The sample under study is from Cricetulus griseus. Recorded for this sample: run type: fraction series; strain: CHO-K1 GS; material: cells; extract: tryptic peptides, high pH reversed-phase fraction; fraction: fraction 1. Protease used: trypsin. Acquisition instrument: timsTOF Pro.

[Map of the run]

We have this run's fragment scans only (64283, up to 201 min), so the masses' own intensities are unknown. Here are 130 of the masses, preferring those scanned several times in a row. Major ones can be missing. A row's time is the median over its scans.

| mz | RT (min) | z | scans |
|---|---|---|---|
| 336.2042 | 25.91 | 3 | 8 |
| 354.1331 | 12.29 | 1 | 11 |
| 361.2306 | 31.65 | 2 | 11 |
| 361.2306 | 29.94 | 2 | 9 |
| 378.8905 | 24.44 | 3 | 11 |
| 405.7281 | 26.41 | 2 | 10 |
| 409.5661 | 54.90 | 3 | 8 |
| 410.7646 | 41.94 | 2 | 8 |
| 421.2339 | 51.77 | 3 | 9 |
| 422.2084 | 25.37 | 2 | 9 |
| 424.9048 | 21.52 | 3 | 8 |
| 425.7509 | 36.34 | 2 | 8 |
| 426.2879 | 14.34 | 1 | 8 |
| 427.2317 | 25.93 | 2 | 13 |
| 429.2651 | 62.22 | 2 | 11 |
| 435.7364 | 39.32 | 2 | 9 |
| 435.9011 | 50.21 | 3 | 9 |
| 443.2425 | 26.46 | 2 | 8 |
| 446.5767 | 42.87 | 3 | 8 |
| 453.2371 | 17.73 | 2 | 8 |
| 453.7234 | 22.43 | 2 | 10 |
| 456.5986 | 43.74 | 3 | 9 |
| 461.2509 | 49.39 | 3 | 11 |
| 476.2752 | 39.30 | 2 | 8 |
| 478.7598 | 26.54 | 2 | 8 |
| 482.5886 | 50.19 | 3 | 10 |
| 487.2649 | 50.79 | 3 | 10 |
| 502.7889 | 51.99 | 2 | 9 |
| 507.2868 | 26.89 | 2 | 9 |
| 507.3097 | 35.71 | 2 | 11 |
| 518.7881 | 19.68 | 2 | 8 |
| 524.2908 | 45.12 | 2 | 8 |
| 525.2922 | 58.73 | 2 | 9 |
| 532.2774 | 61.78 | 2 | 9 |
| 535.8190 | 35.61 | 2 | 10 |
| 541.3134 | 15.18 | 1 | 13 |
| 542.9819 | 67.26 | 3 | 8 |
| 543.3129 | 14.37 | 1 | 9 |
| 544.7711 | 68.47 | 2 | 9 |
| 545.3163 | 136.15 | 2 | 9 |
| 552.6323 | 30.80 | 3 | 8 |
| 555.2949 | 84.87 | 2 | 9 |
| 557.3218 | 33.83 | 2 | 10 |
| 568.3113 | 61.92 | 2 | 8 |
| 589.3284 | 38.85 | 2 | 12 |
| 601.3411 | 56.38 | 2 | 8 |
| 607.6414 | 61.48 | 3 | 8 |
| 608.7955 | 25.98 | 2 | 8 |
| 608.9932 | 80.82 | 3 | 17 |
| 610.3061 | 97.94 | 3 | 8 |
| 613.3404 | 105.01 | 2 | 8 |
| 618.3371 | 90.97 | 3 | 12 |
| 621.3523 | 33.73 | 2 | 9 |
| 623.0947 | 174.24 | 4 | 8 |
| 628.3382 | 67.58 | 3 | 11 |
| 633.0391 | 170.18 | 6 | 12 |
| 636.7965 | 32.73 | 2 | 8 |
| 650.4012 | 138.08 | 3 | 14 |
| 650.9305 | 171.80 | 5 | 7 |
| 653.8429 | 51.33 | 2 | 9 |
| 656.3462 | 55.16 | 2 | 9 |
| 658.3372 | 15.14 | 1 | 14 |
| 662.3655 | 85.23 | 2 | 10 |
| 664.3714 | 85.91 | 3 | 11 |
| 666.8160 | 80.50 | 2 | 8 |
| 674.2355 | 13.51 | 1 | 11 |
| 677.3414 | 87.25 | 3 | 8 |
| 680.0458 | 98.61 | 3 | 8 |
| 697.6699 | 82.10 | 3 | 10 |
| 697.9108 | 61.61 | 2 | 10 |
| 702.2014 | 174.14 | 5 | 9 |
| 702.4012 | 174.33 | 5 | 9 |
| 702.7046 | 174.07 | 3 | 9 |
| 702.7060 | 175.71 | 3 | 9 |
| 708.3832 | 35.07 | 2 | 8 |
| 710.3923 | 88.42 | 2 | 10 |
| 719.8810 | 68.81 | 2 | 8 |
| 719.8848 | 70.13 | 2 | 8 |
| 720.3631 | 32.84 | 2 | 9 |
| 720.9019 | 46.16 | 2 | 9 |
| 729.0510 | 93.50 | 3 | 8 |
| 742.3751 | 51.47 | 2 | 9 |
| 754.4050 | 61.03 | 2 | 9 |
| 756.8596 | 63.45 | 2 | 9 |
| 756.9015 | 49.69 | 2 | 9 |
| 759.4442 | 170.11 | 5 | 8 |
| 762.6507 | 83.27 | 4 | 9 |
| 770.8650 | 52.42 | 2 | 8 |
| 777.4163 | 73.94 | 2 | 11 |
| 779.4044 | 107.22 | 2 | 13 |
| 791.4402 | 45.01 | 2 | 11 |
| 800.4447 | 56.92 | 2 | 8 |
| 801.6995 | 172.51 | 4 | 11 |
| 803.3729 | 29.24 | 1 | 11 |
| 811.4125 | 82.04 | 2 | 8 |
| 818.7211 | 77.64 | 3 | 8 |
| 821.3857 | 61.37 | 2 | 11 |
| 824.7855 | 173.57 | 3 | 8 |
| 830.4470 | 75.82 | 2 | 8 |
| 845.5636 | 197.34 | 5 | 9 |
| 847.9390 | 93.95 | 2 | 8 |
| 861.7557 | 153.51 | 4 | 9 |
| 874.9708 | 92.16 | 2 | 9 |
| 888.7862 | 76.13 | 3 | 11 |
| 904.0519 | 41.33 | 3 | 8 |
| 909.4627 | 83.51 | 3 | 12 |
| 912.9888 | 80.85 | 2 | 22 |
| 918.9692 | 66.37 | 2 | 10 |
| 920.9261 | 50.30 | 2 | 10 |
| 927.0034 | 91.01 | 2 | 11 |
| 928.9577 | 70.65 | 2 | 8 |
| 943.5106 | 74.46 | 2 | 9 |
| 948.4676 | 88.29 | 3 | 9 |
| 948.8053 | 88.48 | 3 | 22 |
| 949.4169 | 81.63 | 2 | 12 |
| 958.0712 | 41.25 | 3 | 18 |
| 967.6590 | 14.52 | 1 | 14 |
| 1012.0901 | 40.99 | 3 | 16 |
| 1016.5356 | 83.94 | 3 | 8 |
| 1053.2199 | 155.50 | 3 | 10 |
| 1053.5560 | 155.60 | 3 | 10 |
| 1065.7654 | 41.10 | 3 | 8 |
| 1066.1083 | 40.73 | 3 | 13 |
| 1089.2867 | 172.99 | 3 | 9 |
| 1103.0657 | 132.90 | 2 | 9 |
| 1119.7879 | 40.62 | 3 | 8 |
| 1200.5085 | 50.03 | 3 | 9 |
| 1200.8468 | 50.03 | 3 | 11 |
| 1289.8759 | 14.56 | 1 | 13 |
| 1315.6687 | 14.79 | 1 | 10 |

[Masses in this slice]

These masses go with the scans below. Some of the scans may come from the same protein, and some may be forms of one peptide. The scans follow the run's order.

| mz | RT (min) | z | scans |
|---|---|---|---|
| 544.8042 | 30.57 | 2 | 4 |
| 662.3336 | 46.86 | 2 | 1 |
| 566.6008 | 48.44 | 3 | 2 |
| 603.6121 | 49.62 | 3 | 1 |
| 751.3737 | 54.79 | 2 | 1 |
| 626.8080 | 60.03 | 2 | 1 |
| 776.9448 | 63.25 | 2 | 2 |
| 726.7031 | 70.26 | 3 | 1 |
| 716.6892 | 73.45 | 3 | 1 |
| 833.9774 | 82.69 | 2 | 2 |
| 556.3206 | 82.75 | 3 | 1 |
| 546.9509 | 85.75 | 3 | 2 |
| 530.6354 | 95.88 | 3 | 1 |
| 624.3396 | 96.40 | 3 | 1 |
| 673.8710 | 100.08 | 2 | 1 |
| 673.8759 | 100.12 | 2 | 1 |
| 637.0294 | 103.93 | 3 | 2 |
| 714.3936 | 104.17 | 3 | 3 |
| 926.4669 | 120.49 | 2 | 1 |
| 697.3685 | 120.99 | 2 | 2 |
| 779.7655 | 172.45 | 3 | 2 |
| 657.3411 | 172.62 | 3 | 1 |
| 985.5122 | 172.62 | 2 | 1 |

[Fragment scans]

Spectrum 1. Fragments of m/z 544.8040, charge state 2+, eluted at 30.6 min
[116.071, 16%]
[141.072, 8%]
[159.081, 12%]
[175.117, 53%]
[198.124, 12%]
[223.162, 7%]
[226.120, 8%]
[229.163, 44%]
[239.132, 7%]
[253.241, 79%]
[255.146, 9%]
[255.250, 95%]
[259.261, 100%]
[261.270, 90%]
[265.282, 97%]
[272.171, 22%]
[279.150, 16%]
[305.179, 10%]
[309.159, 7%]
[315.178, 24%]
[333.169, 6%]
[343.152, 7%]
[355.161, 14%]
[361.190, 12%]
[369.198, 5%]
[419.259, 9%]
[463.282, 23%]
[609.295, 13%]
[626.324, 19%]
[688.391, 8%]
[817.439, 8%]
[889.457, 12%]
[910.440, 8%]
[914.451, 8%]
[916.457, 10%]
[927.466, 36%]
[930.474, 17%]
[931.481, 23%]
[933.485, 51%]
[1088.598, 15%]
ID: [TMTpro]-GTPQEPR (confidence 98%)
Protein: Glutaredoxin-3 (Glrx3, A0A8C2MFP7)
Peak labels: 175.12: y1, 255.15: y2-NH3, 272.17: y2, 463.28: b2, 609.30: y5-NH3, 626.32: y5, 688.39: b4, 817.44: b5, 1088.60: parent

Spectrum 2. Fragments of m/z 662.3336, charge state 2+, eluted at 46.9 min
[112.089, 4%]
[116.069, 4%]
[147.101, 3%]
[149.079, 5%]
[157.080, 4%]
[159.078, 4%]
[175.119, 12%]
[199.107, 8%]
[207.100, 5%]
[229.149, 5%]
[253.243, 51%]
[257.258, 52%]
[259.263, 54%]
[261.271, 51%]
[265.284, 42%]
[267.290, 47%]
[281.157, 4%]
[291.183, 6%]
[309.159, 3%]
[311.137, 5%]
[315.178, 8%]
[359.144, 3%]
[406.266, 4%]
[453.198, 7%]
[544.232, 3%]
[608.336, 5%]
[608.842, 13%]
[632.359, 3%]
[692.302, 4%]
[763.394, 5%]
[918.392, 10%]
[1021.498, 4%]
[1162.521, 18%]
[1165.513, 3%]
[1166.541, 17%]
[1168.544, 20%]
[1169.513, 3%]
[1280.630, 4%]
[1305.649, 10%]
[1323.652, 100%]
ID: [TMTpro]-TPEMQEER (confidence 90%)
Protein: Activating signal cointegrator 1 complex subunit 3 (Dhx37, A0A8C2MBM7)
Peak labels: 175.12: y1, 406.27: b1, 544.23: y4-NH3, 632.36: b3, 692.30: y5, 763.39: b4, 918.39: y7, 1323.65: parent

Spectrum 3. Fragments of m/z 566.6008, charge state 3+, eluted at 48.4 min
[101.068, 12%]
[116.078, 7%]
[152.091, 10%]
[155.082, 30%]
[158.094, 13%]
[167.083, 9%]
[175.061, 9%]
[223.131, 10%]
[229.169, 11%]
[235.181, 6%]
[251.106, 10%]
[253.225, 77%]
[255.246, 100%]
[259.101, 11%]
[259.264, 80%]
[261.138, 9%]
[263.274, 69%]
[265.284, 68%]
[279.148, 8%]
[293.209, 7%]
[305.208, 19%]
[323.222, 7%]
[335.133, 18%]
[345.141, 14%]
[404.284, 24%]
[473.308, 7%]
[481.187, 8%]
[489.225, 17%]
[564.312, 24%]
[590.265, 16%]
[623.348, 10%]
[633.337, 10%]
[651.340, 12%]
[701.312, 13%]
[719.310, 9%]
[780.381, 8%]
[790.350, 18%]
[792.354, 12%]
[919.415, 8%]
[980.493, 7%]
ID: [TMTpro]-VC[Carbamidomethyl]SEQAETGPC[Carbamidomethyl]R (confidence 99%)
Protein: Amyloid-beta A4 protein (App, A0A8C2MGG8)
Peak labels: 158.09: y1-NH3, 345.14: internal SEQ, 404.28: b1, 489.23: y4, 564.31: b2, 590.27: y5, 623.35: a3, 633.34: b3-H2O, 651.34: b3, 701.31: y6-H2O, 719.31: y6, 780.38: b4, 790.35: y7

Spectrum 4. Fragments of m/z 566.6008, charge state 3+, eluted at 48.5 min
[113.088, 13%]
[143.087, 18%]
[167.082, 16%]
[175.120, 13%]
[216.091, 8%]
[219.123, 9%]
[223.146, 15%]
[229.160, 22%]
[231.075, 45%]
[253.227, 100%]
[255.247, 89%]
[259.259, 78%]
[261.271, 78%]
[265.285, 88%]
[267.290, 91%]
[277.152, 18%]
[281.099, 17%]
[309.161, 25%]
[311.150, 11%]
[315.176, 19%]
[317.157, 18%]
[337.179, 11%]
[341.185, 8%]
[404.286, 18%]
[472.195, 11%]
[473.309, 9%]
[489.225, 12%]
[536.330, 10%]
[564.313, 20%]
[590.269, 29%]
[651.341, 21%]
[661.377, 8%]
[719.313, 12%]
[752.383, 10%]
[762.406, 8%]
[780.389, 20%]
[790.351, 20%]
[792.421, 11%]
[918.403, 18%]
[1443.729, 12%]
Same precursor as scan 3 and at about the same time. Recurring here: scan 3's b1, b2, b3, b4, y4, y5, y6 and y7.
ID: [TMTpro]-VC[Carbamidomethyl]SEQAETGPC[Carbamidomethyl]R (confidence 99%)
Protein: Amyloid-beta A4 protein (App, A0A8C2MGG8)
Peak labels: 175.12: y1, 404.29: b1, 472.20: y4-NH3, 489.23: y4, 564.31: b2, 590.27: y5, 651.34: b3, 719.31: y6, 780.39: b4, 790.35: y7, 918.40: y8

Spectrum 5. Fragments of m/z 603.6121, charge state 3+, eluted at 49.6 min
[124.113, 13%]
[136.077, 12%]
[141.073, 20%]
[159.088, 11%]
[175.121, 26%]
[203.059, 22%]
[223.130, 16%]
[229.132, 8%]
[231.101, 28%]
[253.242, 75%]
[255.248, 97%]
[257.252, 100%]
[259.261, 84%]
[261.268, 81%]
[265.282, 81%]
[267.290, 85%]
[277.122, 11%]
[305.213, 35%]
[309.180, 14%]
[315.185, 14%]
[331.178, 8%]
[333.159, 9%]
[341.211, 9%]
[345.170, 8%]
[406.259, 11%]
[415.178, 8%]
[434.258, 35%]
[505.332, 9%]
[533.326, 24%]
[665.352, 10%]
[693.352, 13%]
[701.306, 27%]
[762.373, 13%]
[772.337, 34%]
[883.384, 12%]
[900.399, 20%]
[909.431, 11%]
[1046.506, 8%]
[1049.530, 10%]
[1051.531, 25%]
ID: [TMTpro]-EVC[Carbamidomethyl]SEQAET[Dehydrated]GPC[Carbamidomethyl]R (confidence 65%); else [TMTpro]-EVC[Carbamidomethyl]SEQAE[Dehydrated]TGPC[Carbamidomethyl]R (confidence 25%)
These differ only in where the modification sits.
Protein: Amyloid-beta A4 protein (App, A0A8C2MGG8)
Peak labels, taking the likeliest candidate: 175.12: y1, 305.21: tag ion, 406.26: a1, 415.18: y3-NH3, 434.26: b1, 505.33: a2, 533.33: b2, 665.35: a3, 693.35: b3, 701.31: y6, 762.37: b4-H2O, 772.34: y7, 883.38: y8-NH3, 900.40: y8, 909.43: b5

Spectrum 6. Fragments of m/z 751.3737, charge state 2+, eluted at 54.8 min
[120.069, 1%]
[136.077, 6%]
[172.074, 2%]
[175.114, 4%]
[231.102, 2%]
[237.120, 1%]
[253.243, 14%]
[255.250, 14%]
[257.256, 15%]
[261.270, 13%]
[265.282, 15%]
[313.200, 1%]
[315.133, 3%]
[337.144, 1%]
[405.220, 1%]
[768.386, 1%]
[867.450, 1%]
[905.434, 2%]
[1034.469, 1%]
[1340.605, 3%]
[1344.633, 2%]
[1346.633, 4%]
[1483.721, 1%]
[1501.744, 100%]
ID: [TMTpro]-YEGNVTEETR (confidence 90%)
Protein: Activating signal cointegrator 1 complex subunit 3 (Dhx37, A0A8C2MBM7)
Peak labels: 136.08: Imm-Y, 768.39: b4, 867.45: b5, 905.43: y8, 1034.47: y9, 1501.74: parent

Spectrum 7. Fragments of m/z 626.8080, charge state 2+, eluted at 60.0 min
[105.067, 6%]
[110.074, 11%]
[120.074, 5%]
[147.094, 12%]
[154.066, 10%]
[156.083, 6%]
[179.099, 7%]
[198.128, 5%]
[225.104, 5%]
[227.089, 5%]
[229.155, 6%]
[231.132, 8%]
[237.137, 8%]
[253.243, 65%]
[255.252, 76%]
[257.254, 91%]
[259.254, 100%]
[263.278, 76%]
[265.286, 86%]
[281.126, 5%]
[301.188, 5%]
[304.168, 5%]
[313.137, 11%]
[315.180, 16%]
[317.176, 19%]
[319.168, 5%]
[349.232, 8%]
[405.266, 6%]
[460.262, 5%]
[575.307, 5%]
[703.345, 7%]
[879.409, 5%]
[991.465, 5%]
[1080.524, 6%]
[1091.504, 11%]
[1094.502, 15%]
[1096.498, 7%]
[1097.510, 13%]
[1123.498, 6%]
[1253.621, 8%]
ID: [TMTpro]-EWEEAER (confidence 45%); else none of these (confidence 55%)
Protein: Amyloid-beta A4 protein (App, A0A8C2MGG8), if the peptide is right
Peak labels: -

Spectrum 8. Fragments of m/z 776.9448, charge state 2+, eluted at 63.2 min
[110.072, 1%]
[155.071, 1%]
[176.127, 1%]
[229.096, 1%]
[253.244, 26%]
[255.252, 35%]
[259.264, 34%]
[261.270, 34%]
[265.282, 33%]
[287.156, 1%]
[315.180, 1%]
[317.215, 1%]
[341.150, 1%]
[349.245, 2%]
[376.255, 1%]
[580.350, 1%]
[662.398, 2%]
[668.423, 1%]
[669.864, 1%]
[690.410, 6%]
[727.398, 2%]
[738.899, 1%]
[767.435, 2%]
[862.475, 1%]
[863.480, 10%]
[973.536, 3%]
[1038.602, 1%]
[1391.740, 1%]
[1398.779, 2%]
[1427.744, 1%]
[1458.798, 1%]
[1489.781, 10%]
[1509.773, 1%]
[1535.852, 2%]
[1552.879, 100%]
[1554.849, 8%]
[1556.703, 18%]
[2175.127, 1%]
ID: [TMTpro]-AGGTVPGEEK[TMTpro] (confidence 90%)
Protein: Acylamino-acid-releasing enzyme (Apeh, G3H8F2)
Peak labels: 376.26: b1, 690.41: b5, 863.48: y5, 973.54: b8, 1552.88: parent

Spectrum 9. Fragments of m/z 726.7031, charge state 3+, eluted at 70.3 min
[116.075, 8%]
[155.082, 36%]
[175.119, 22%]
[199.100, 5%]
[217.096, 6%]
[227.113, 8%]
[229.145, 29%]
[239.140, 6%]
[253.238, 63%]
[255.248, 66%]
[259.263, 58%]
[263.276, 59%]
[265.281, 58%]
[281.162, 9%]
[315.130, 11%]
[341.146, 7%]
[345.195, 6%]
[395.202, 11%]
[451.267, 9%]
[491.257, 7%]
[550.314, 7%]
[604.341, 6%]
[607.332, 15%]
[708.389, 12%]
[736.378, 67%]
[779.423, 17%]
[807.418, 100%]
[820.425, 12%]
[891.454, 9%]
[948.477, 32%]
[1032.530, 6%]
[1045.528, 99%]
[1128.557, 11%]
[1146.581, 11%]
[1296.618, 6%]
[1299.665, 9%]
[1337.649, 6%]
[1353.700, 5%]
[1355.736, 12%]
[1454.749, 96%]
ID: [TMTpro]-STGGEAPQTPGASELTSQR (confidence 99%)
Protein: NF-X1-type zinc finger protein NFXL1 (I79_024771, G3ILK3)
Peak labels: 155.08: internal PG, 175.12: y1, 315.13: internal GGEA, 491.26: y4, 550.31: b3, 604.34: y5, 607.33: b4, 708.39: a5, 736.38: b5, 779.42: a6, 807.42: b6, 891.45: y8, 948.48: y9, 1032.53: b8, 1045.53: y10, 1128.56: y11-H2O, 1146.58: y11

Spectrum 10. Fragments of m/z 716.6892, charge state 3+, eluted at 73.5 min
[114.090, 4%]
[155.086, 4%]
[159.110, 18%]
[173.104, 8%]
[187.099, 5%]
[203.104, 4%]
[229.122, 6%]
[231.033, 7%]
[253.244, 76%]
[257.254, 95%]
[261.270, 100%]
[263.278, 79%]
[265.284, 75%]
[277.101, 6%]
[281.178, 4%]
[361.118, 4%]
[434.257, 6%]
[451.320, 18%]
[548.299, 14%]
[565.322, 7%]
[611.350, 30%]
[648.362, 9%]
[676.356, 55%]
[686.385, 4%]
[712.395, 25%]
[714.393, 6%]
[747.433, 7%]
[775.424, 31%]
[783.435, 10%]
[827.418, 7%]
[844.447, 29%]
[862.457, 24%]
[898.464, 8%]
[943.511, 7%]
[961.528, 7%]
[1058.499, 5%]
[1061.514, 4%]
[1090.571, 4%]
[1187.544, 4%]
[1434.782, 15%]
ID: [TMTpro]-ENQVSVEC[Carbamidomethyl]DATC[Carbamidomethyl]K[TMTpro] (confidence 99%)
Protein: NF-X1-type zinc finger protein NFXL1 (I79_024771, G3ILK3)
Peak labels: 434.26: b1, 451.32: y1, 548.30: b2, 611.35: y2, 648.36: a3, 676.36: b3, 712.40: y3, 747.43: a4, 775.42: b4, 783.44: y4, 844.45: b5-H2O, 862.46: b5, 898.46: y5, 943.51: b6-H2O, 961.53: b6, 1058.50: y6, 1090.57: b7, 1187.54: y7

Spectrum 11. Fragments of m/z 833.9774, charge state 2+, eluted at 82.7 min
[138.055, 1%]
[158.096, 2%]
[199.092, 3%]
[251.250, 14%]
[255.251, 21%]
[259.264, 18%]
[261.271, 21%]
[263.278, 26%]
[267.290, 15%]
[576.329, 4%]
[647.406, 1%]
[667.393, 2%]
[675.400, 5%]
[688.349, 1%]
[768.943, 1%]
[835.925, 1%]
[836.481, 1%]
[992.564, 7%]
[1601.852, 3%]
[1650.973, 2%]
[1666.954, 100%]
ID: [TMTpro]-AEAVPEVSEK[TMTpro] (confidence 75%); else none of these (confidence 25%)
Protein: Glutaredoxin-3 (Glrx3, A0A8C2MFP7), if the peptide is right
Peak labels: 576.33: b3, 647.41: a4, 667.39: y3, 675.40: b4, 992.56: y6, 1666.95: parent

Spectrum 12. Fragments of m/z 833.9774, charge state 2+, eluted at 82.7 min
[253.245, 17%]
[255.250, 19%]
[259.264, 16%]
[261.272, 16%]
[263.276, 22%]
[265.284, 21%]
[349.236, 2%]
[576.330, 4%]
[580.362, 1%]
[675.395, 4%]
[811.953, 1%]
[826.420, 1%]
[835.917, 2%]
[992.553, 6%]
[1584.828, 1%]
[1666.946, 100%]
ID: [TMTpro]-AEAVPEVSEK[TMTpro] (confidence 80%); else none of these (confidence 20%)
Protein: Glutaredoxin-3 (Glrx3, A0A8C2MFP7), if the peptide is right
Peak labels: 576.33: b3, 580.36: y2, 675.40: b4, 992.55: y6, 1666.95: parent

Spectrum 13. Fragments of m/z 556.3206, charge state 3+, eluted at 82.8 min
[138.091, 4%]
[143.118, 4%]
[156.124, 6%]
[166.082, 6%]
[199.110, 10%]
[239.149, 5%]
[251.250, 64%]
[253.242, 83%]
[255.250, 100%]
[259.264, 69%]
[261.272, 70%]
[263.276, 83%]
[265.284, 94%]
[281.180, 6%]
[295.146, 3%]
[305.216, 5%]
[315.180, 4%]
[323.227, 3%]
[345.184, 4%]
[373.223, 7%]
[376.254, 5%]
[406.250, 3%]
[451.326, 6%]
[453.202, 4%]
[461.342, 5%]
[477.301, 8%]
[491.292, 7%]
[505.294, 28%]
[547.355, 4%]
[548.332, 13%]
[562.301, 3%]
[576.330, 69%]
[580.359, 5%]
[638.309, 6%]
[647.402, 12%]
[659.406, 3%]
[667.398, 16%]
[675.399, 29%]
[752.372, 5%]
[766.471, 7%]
ID: [TMTpro]-AEAVPEVSEK[TMTpro] (confidence 99%)
Protein: Glutaredoxin-3 (Glrx3, A0A8C2MFP7)
Peak labels: 305.22: tag ion, 376.25: b1, 451.33: y1, 477.30: a2, 505.29: b2, 548.33: a3, 576.33: b3, 580.36: y2, 647.40: a4, 667.40: y3, 675.40: b4, 766.47: y4

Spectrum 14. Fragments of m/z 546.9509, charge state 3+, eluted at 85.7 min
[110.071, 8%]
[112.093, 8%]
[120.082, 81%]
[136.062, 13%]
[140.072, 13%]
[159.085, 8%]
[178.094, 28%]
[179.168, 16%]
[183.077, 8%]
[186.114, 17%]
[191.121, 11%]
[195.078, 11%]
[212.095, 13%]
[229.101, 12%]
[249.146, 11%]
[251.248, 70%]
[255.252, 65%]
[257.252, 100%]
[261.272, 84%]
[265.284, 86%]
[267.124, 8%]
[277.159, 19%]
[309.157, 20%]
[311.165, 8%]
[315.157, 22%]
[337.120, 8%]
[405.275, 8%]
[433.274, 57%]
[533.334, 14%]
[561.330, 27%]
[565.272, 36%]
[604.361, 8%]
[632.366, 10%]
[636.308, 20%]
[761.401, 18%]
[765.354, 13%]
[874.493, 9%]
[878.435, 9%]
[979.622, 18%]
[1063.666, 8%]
ID: [TMTpro]-QQAELEAFENR (confidence 99%)
Protein: NF-X1-type zinc finger protein NFXL1 (I79_024771, G3ILK3)
Peak labels: 120.08: Imm-F, 405.28: a1, 433.27: b1, 533.33: a2, 561.33: b2, 565.27: y4, 632.37: b3, 636.31: y5, 765.35: y6, 874.49: b5, 878.44: y7

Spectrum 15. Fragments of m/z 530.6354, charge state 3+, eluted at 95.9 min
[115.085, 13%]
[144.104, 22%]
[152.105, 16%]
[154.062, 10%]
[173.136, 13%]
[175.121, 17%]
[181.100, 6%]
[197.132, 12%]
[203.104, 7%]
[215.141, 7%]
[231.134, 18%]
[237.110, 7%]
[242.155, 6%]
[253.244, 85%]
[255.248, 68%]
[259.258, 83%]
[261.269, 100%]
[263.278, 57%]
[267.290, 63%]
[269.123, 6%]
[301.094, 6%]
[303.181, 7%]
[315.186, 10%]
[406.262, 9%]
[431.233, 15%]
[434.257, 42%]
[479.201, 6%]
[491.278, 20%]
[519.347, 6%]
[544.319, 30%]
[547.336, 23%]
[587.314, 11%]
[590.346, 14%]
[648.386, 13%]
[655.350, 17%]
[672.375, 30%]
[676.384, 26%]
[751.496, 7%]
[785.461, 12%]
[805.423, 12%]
ID: [TMTpro]-ELEELQLQQR (confidence 90%)
Protein: Meiosis-specific nuclear structural protein 1 (Mns1, G3GRL2)
Peak labels: 175.12: y1, 303.18: y2, 406.26: a1, 431.23: y3, 434.26: b1, 519.35: a2, 544.32: y4, 547.34: b2, 648.39: a3, 655.35: y5-NH3, 672.38: y5, 676.38: b3, 785.46: y6, 805.42: b4

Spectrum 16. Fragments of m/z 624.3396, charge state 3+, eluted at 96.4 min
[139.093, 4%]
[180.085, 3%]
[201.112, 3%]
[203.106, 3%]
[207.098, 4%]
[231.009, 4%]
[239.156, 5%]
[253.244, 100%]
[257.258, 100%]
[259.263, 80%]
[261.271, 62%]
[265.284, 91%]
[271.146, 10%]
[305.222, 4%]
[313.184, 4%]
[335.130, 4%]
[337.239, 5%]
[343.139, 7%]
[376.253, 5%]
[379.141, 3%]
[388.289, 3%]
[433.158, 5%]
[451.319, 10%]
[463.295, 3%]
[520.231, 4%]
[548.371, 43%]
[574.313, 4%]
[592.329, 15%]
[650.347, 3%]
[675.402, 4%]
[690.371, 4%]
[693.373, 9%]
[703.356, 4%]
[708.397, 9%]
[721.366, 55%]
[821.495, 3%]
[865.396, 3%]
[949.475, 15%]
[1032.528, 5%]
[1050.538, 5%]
ID: [TMTpro]-ASEELDTIC[Carbamidomethyl]PK[TMTpro] (confidence 99%)
Protein: Glutaredoxin-3 (Glrx3, A0A8C2MFP7)
Peak labels: 376.25: b1, 451.32: y1, 548.37: y2, 574.31: b3-H2O, 592.33: b3, 693.37: a4, 703.36: b4-H2O, 708.40: y3, 721.37: b4, 821.50: y4, 949.48: b6, 1032.53: b7-H2O, 1050.54: b7

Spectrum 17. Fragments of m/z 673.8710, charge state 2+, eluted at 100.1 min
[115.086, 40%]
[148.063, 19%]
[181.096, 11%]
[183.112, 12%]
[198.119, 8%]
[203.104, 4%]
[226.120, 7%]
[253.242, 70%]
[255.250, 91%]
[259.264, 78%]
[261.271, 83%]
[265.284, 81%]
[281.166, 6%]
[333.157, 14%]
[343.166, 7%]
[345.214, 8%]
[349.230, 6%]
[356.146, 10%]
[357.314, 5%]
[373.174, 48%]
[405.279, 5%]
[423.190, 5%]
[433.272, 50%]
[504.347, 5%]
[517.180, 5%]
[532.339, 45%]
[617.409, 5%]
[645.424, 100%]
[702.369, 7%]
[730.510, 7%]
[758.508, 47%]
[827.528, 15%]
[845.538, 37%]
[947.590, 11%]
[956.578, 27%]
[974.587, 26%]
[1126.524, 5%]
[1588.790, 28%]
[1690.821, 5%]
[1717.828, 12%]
ID: [TMTpro]-QVLLSEPQE (confidence 90%)
Protein: Acylamino-acid-releasing enzyme (Apeh, G3H8F2)
Peak labels: 148.06: y1, 226.12: internal PQ, 356.15: y3-NH3, 373.17: y3, 405.28: a1, 433.27: b1, 504.35: a2, 532.34: b2, 645.42: b3, 730.51: a4, 758.51: b4, 827.53: b5-H2O, 845.54: b5, 956.58: b6-H2O, 974.59: b6

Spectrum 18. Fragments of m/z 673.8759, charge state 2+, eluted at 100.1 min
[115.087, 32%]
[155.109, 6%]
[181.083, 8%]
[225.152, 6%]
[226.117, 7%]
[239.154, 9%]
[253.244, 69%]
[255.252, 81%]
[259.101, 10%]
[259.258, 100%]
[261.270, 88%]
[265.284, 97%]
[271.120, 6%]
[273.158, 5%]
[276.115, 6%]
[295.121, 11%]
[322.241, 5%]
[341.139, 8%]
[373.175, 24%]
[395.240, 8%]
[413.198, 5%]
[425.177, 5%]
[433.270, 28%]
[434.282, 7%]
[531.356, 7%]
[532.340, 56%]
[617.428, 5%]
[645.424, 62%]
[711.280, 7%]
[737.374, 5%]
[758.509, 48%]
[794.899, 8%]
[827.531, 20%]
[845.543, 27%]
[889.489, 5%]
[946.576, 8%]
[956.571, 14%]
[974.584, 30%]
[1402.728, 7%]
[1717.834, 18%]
The same precursor as scan 17 and at about the same time. The peaks in common include scan 17's b1, b2, b3, b4, b5, b6 and y3.
ID: [TMTpro]-QVLLSEPQE (confidence 99%)
Protein: Acylamino-acid-releasing enzyme (Apeh, G3H8F2)
Peak labels: 276.12: y2, 373.18: y3, 433.27: b1, 532.34: b2, 617.43: a3, 645.42: b3, 758.51: b4, 827.53: b5-H2O, 845.54: b5, 956.57: b6-H2O, 974.58: b6

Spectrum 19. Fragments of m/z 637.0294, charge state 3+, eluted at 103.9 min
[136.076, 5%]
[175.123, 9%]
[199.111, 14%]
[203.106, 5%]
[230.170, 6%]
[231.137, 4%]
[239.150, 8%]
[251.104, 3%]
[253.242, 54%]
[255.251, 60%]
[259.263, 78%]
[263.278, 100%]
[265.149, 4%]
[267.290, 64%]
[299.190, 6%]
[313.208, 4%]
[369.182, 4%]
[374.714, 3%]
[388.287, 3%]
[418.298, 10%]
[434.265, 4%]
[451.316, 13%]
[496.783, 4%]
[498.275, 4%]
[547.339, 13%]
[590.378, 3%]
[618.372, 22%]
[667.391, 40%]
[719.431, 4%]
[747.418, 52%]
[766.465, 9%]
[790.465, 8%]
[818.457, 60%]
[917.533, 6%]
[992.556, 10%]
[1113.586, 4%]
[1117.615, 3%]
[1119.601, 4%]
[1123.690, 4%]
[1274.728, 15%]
Against scan 13, the neutral mass is about 242.13 Da heavier. The peaks in common include that scan's y1, y3 and y4. Moved by the same mass: that scan's b1 to 618.37 (b3 here), b2 to 747.42 (b4 here), b3 to 818.46 (b5 here), b4 to 917.53 (b6 here).
ID: [TMTpro]-LEAEAVPEVSEK[TMTpro] (confidence 99%)
Protein: Glutaredoxin-3 (Glrx3, A0A8C2MFP7)
Peak labels: 418.30: b1, 451.32: y1, 496.78: y6++, 547.34: b2, 590.38: a3, 618.37: b3, 667.39: y3, 747.42: b4, 766.47: y4, 790.47: a5, 818.46: b5, 917.53: b6, 992.56: y6

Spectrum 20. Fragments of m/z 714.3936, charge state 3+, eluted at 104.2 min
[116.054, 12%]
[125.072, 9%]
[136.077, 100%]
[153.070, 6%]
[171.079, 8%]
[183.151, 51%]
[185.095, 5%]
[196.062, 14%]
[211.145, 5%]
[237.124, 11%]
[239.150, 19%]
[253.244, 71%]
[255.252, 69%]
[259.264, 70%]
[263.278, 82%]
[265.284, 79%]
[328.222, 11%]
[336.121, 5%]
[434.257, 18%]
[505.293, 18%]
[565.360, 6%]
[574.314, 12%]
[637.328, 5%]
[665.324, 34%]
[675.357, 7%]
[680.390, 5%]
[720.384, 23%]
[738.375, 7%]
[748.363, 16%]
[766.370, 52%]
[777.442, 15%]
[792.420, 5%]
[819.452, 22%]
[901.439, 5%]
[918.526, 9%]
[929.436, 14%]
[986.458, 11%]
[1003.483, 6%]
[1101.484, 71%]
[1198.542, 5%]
ID: [TMTpro]-TGQEVVFVAEPDNK[TMTpro] (confidence 90%)
Protein: Dolichyl-diphosphooligosaccharide--protein glycosyltransferase subunit 2 (Rpn2, A0A9J7G620)
Peak labels: 565.36: y2, 574.31: b3-NH3, 680.39: y3, 720.38: b4, 777.44: y4, 819.45: b5, 918.53: b6

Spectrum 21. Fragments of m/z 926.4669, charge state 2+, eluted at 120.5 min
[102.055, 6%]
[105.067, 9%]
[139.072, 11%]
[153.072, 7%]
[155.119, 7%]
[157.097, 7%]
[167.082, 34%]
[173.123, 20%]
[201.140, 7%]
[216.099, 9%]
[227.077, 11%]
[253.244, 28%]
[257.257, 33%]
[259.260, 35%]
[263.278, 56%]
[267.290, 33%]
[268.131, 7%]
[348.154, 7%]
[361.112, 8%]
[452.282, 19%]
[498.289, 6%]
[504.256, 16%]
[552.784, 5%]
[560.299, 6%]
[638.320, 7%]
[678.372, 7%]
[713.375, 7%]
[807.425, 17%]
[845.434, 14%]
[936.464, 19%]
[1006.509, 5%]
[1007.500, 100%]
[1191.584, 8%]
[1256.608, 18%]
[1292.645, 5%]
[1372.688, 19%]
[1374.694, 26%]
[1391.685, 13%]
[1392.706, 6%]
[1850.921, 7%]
ID: [TMTpro]-FPEEEAPSTVLSQN (confidence 99%)
Protein: Dolichyl-diphosphooligosaccharide--protein glycosyltransferase subunit 2 (Rpn2, A0A9J7G620)
Peak labels: 102.06: Imm-E, 348.15: y3, 452.28: b1, 498.29: internal PSTVL, 560.30: y5, 678.37: b3, 807.43: b4, 845.43: y8, 936.46: b5, 1007.50: b6, 1191.58: b8, 1292.65: b9, 1391.69: b10

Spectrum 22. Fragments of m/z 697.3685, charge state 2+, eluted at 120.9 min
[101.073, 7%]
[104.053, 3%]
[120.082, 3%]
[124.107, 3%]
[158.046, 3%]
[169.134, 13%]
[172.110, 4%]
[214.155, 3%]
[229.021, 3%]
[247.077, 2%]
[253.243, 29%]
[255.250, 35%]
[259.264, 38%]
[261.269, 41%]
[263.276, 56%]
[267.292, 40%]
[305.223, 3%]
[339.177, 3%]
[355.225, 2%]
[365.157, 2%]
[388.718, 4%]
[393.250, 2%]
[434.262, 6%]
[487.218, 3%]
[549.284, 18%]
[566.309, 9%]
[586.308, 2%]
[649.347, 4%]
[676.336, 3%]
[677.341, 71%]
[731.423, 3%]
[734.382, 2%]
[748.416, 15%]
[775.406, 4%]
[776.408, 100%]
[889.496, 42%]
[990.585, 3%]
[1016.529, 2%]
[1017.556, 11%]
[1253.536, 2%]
ID: [TMTpro]-EDQVIQLMN (confidence 95%)
Protein: Dolichyl-diphosphooligosaccharide--protein glycosyltransferase subunit 2 (Rpn2, A0A9J7G620)
Peak labels: 104.05: Imm-M, 247.08: y2-NH3, 434.26: b1, 549.28: b2, 649.35: a3, 677.34: b3, 748.42: a4, 776.41: b4, 889.50: b5, 1017.56: b6

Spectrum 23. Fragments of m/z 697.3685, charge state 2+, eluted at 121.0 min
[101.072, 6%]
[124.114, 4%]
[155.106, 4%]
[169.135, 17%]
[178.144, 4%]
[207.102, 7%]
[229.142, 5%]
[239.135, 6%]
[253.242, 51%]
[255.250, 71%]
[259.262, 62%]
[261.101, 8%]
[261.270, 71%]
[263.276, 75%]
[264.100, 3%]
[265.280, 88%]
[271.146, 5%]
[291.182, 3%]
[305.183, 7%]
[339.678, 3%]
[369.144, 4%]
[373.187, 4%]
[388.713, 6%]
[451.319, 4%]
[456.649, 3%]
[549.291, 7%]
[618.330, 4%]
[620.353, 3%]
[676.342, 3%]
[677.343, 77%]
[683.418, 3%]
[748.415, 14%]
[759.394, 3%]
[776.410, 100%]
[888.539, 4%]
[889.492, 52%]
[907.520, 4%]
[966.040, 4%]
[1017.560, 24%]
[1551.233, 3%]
The same precursor as scan 22 and at about the same time. Recurring here: that scan's b2, b3, b4, b5 and b6.
ID: [TMTpro]-EDQVIQLMN (confidence 98%)
Protein: Dolichyl-diphosphooligosaccharide--protein glycosyltransferase subunit 2 (Rpn2, A0A9J7G620)
Peak labels: 101.07: Imm-Q, 264.10: y2, 549.29: b2, 618.33: y5, 677.34: b3, 748.42: a4, 759.39: b4-NH3, 776.41: b4, 889.49: b5, 1017.56: b6

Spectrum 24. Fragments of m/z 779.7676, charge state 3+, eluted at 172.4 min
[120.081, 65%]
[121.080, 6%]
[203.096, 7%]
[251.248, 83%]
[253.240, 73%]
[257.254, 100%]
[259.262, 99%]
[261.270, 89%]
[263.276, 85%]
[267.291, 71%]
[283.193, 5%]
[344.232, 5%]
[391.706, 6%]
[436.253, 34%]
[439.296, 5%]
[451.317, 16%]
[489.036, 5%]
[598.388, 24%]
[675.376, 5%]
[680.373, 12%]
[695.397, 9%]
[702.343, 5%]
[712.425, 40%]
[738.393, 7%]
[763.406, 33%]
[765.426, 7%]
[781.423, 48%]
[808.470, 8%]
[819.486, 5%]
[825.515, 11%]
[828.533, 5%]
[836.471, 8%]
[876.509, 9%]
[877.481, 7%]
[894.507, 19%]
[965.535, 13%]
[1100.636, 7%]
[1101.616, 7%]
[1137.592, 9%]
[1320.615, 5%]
ID: [TMTpro]-MPFTLAGDVFELNFK[TMTpro] (confidence 99%)
Protein: Dolichyl-diphosphooligosaccharide--protein glycosyltransferase subunit 2 (Rpn2, A0A9J7G620)
Peak labels: 120.08: Imm-F, 436.25: b1, 451.32: y1, 598.39: y2, 680.37: b3, 695.40: y3-NH3, 712.43: y3, 763.41: b4-H2O, 781.42: b4, 825.52: y4, 876.51: b5-H2O, 894.51: b5, 965.54: b6, 1101.62: y6, 1137.59: b8

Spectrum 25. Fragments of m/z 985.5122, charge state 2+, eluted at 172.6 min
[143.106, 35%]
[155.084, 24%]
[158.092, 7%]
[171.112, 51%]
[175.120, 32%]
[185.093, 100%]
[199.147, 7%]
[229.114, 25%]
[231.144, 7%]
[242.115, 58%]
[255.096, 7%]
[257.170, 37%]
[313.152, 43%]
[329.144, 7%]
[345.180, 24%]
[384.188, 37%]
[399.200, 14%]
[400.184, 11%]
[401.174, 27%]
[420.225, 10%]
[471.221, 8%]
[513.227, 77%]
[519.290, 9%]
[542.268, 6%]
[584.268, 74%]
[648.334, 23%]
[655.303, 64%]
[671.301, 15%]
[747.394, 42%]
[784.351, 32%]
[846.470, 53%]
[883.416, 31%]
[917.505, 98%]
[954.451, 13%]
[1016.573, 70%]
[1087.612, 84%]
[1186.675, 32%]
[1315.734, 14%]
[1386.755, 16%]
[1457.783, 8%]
ID: [Acetyl]-AAGAAEAAEVAVAVVEVGSTR (confidence 99%)
Protein: Glutaredoxin-3 (Glrx3, A0A8C2MFP7)
Peak labels: 158.09: y1-NH3, 171.11: internal VA, 175.12: y1, 185.09: b2, 242.12: b3, 313.15: b4, 329.14: internal GAAE, 345.18: internal VGST, 384.19: b5, 420.23: y4, 513.23: b6, 519.29: y5, 584.27: b7, 648.33: y6, 655.30: b8, 747.39: y7, 784.35: b9, 846.47: y8, 883.42: b10, 917.51: y9, 954.45: b11, 1016.57: y10, 1087.61: y11, 1186.68: y12, 1315.73: y13, 1386.76: y14, 1457.78: y15

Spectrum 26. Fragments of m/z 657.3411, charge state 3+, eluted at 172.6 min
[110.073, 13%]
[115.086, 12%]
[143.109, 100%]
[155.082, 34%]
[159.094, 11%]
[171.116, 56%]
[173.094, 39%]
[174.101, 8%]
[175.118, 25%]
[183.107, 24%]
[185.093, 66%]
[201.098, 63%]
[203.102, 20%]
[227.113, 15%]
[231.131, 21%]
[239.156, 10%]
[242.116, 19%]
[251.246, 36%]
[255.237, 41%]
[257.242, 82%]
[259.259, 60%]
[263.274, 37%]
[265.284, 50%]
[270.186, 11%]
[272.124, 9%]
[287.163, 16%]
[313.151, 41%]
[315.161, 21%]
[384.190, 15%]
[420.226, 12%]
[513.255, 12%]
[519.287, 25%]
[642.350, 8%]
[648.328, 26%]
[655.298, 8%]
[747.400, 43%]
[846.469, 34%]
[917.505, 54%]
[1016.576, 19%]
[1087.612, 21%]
Same neutral mass as scan 25, at another charge and at about the same time. Recurring here: that scan's y4, y5, y6, y7, y8, y9, y10 and y11.
ID: [Acetyl]-AAGAAEAAEVAVAVVEVGSTR (confidence 99%)
Protein: Glutaredoxin-3 (Glrx3, A0A8C2MFP7)
Peak labels: 175.12: y1, 185.09: b2, 242.12: b3, 272.12: internal AAE, 313.15: b4, 384.19: b5, 420.23: y4, 519.29: y5, 648.33: y6, 655.30: b8, 747.40: y7, 846.47: y8, 917.51: y9, 1016.58: y10, 1087.61: y11

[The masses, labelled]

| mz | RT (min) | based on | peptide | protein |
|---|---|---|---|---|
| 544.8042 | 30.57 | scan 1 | [TMTpro]-GTPQEPR | Glrx3 |
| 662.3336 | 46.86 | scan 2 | [TMTpro]-TPEMQEER | Dhx37 |
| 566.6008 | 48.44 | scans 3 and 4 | [TMTpro]-VC[Carbamidomethyl]SEQAETGPC[Carbamidomethyl]R | App |
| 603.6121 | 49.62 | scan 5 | [TMTpro]-EVC[Carbamidomethyl]SEQAET[Dehydrated]GPC[Carbamidomethyl]R (site uncertain) | App |
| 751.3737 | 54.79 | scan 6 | [TMTpro]-YEGNVTEETR | Dhx37 |
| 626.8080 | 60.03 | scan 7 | [TMTpro]-EWEEAER (only a guess) | App, if the peptide is right |
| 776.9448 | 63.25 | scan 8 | [TMTpro]-AGGTVPGEEK[TMTpro] | Apeh |
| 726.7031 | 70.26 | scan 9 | [TMTpro]-STGGEAPQTPGASELTSQR | NF-X1-type zinc finger protein NFXL1 (G3ILK3) |
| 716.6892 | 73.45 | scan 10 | [TMTpro]-ENQVSVEC[Carbamidomethyl]DATC[Carbamidomethyl]K[TMTpro] | NF-X1-type zinc finger protein NFXL1 (G3ILK3) |
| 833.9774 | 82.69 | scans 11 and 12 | [TMTpro]-AEAVPEVSEK[TMTpro] (uncertain) | Glrx3, if the peptide is right |
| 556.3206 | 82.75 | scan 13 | [TMTpro]-AEAVPEVSEK[TMTpro] | Glrx3 |
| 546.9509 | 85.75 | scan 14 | [TMTpro]-QQAELEAFENR | NF-X1-type zinc finger protein NFXL1 (G3ILK3) |
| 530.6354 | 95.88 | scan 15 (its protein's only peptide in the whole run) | [TMTpro]-ELEELQLQQR | Mns1 (rests on one peptide) |
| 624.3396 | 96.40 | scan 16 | [TMTpro]-ASEELDTIC[Carbamidomethyl]PK[TMTpro] | Glrx3 |
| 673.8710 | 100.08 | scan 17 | [TMTpro]-QVLLSEPQE | Apeh |
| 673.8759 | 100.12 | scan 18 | [TMTpro]-QVLLSEPQE | Apeh |
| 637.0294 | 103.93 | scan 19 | [TMTpro]-LEAEAVPEVSEK[TMTpro] | Glrx3 |
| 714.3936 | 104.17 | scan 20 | [TMTpro]-TGQEVVFVAEPDNK[TMTpro] | Rpn2 |
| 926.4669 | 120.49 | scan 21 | [TMTpro]-FPEEEAPSTVLSQN | Rpn2 |
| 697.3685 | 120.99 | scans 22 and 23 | [TMTpro]-EDQVIQLMN | Rpn2 |
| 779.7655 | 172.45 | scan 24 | [TMTpro]-MPFTLAGDVFELNFK[TMTpro] | Rpn2 |
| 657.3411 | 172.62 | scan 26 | [Acetyl]-AAGAAEAAEVAVAVVEVGSTR | Glrx3 |
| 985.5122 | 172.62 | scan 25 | [Acetyl]-AAGAAEAAEVAVAVVEVGSTR | Glrx3 |

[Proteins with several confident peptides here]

- Scans 1, 13, 16, 19, 25 and 26: 5 peptides of Glutaredoxin-3 (Glrx3, A0A8C2MFP7). These scans cover residues 2-22, 70-81, 154-160 and 223-233 of its 337 residues. Scans 11 and 12 may belong here too.
- Scans 2 and 6: 2 peptides of Activating signal cointegrator 1 complex subunit 3 (Dhx37, A0A8C2MBM7). These scans cover residues 238-245 and 331-340 of its 1152 residues.
- Scans 3, 4 and 5: 2 peptides of Amyloid-beta A4 protein (App, A0A8C2MGG8). These scans cover residues 289-301 of its 770 residues. Scan 7 may belong here too.
- Scans 8, 17 and 18: 2 peptides of Acylamino-acid-releasing enzyme (Apeh, G3H8F2). These scans cover residues 4-12 and 109-118 of its 732 residues.
- Scans 9, 10 and 14: 3 peptides of NF-X1-type zinc finger protein NFXL1 (I79_024771, G3ILK3). These scans cover residues 66-84, 817-829 and 854-864 of its 912 residues.
- Scans 20, 21, 22, 23 and 24: 4 peptides of Dolichyl-diphosphooligosaccharide--protein glycosyltransferase subunit 2 (Rpn2, A0A9J7G620). These scans cover residues 230-238, 324-338, 444-457 and 506-519 of its 660 residues.